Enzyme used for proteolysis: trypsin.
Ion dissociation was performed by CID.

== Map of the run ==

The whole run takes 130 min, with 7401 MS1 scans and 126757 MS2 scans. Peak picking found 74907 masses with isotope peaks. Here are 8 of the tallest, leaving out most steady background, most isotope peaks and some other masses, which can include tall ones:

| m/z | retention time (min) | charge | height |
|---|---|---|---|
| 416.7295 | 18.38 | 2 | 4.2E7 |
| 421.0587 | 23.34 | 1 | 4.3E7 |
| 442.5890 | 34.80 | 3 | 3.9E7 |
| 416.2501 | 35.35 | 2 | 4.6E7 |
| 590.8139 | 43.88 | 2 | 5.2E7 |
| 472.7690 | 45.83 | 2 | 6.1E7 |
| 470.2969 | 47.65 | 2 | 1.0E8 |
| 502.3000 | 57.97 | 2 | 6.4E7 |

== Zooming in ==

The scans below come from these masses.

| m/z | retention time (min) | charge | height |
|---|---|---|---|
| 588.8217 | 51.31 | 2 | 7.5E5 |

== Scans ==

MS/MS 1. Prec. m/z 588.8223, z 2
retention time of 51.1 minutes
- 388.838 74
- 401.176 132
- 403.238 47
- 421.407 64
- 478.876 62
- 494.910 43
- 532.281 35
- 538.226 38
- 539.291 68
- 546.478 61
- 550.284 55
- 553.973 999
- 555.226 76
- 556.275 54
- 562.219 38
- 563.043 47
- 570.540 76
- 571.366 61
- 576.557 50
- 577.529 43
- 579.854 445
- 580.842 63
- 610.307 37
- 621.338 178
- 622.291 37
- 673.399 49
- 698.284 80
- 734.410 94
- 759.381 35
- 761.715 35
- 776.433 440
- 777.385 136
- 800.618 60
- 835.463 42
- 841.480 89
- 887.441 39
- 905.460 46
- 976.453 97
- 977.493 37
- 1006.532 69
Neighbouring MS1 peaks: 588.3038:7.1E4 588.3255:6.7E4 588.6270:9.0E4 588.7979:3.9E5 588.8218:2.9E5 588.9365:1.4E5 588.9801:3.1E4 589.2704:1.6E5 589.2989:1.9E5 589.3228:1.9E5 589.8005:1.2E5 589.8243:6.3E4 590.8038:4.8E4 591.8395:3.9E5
Shortlist:
1. VAGNTIAFLDR: 0.90
Ion assignments:
403.238,y3
550.284,y4
621.338,y5
734.410,y6
835.463,y7
1006.532,y9
539.291,y10^2+
532.281,y4-18
610.307,b7-17

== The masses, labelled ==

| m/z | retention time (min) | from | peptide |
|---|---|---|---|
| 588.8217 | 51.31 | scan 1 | VAGNTIAFLDR |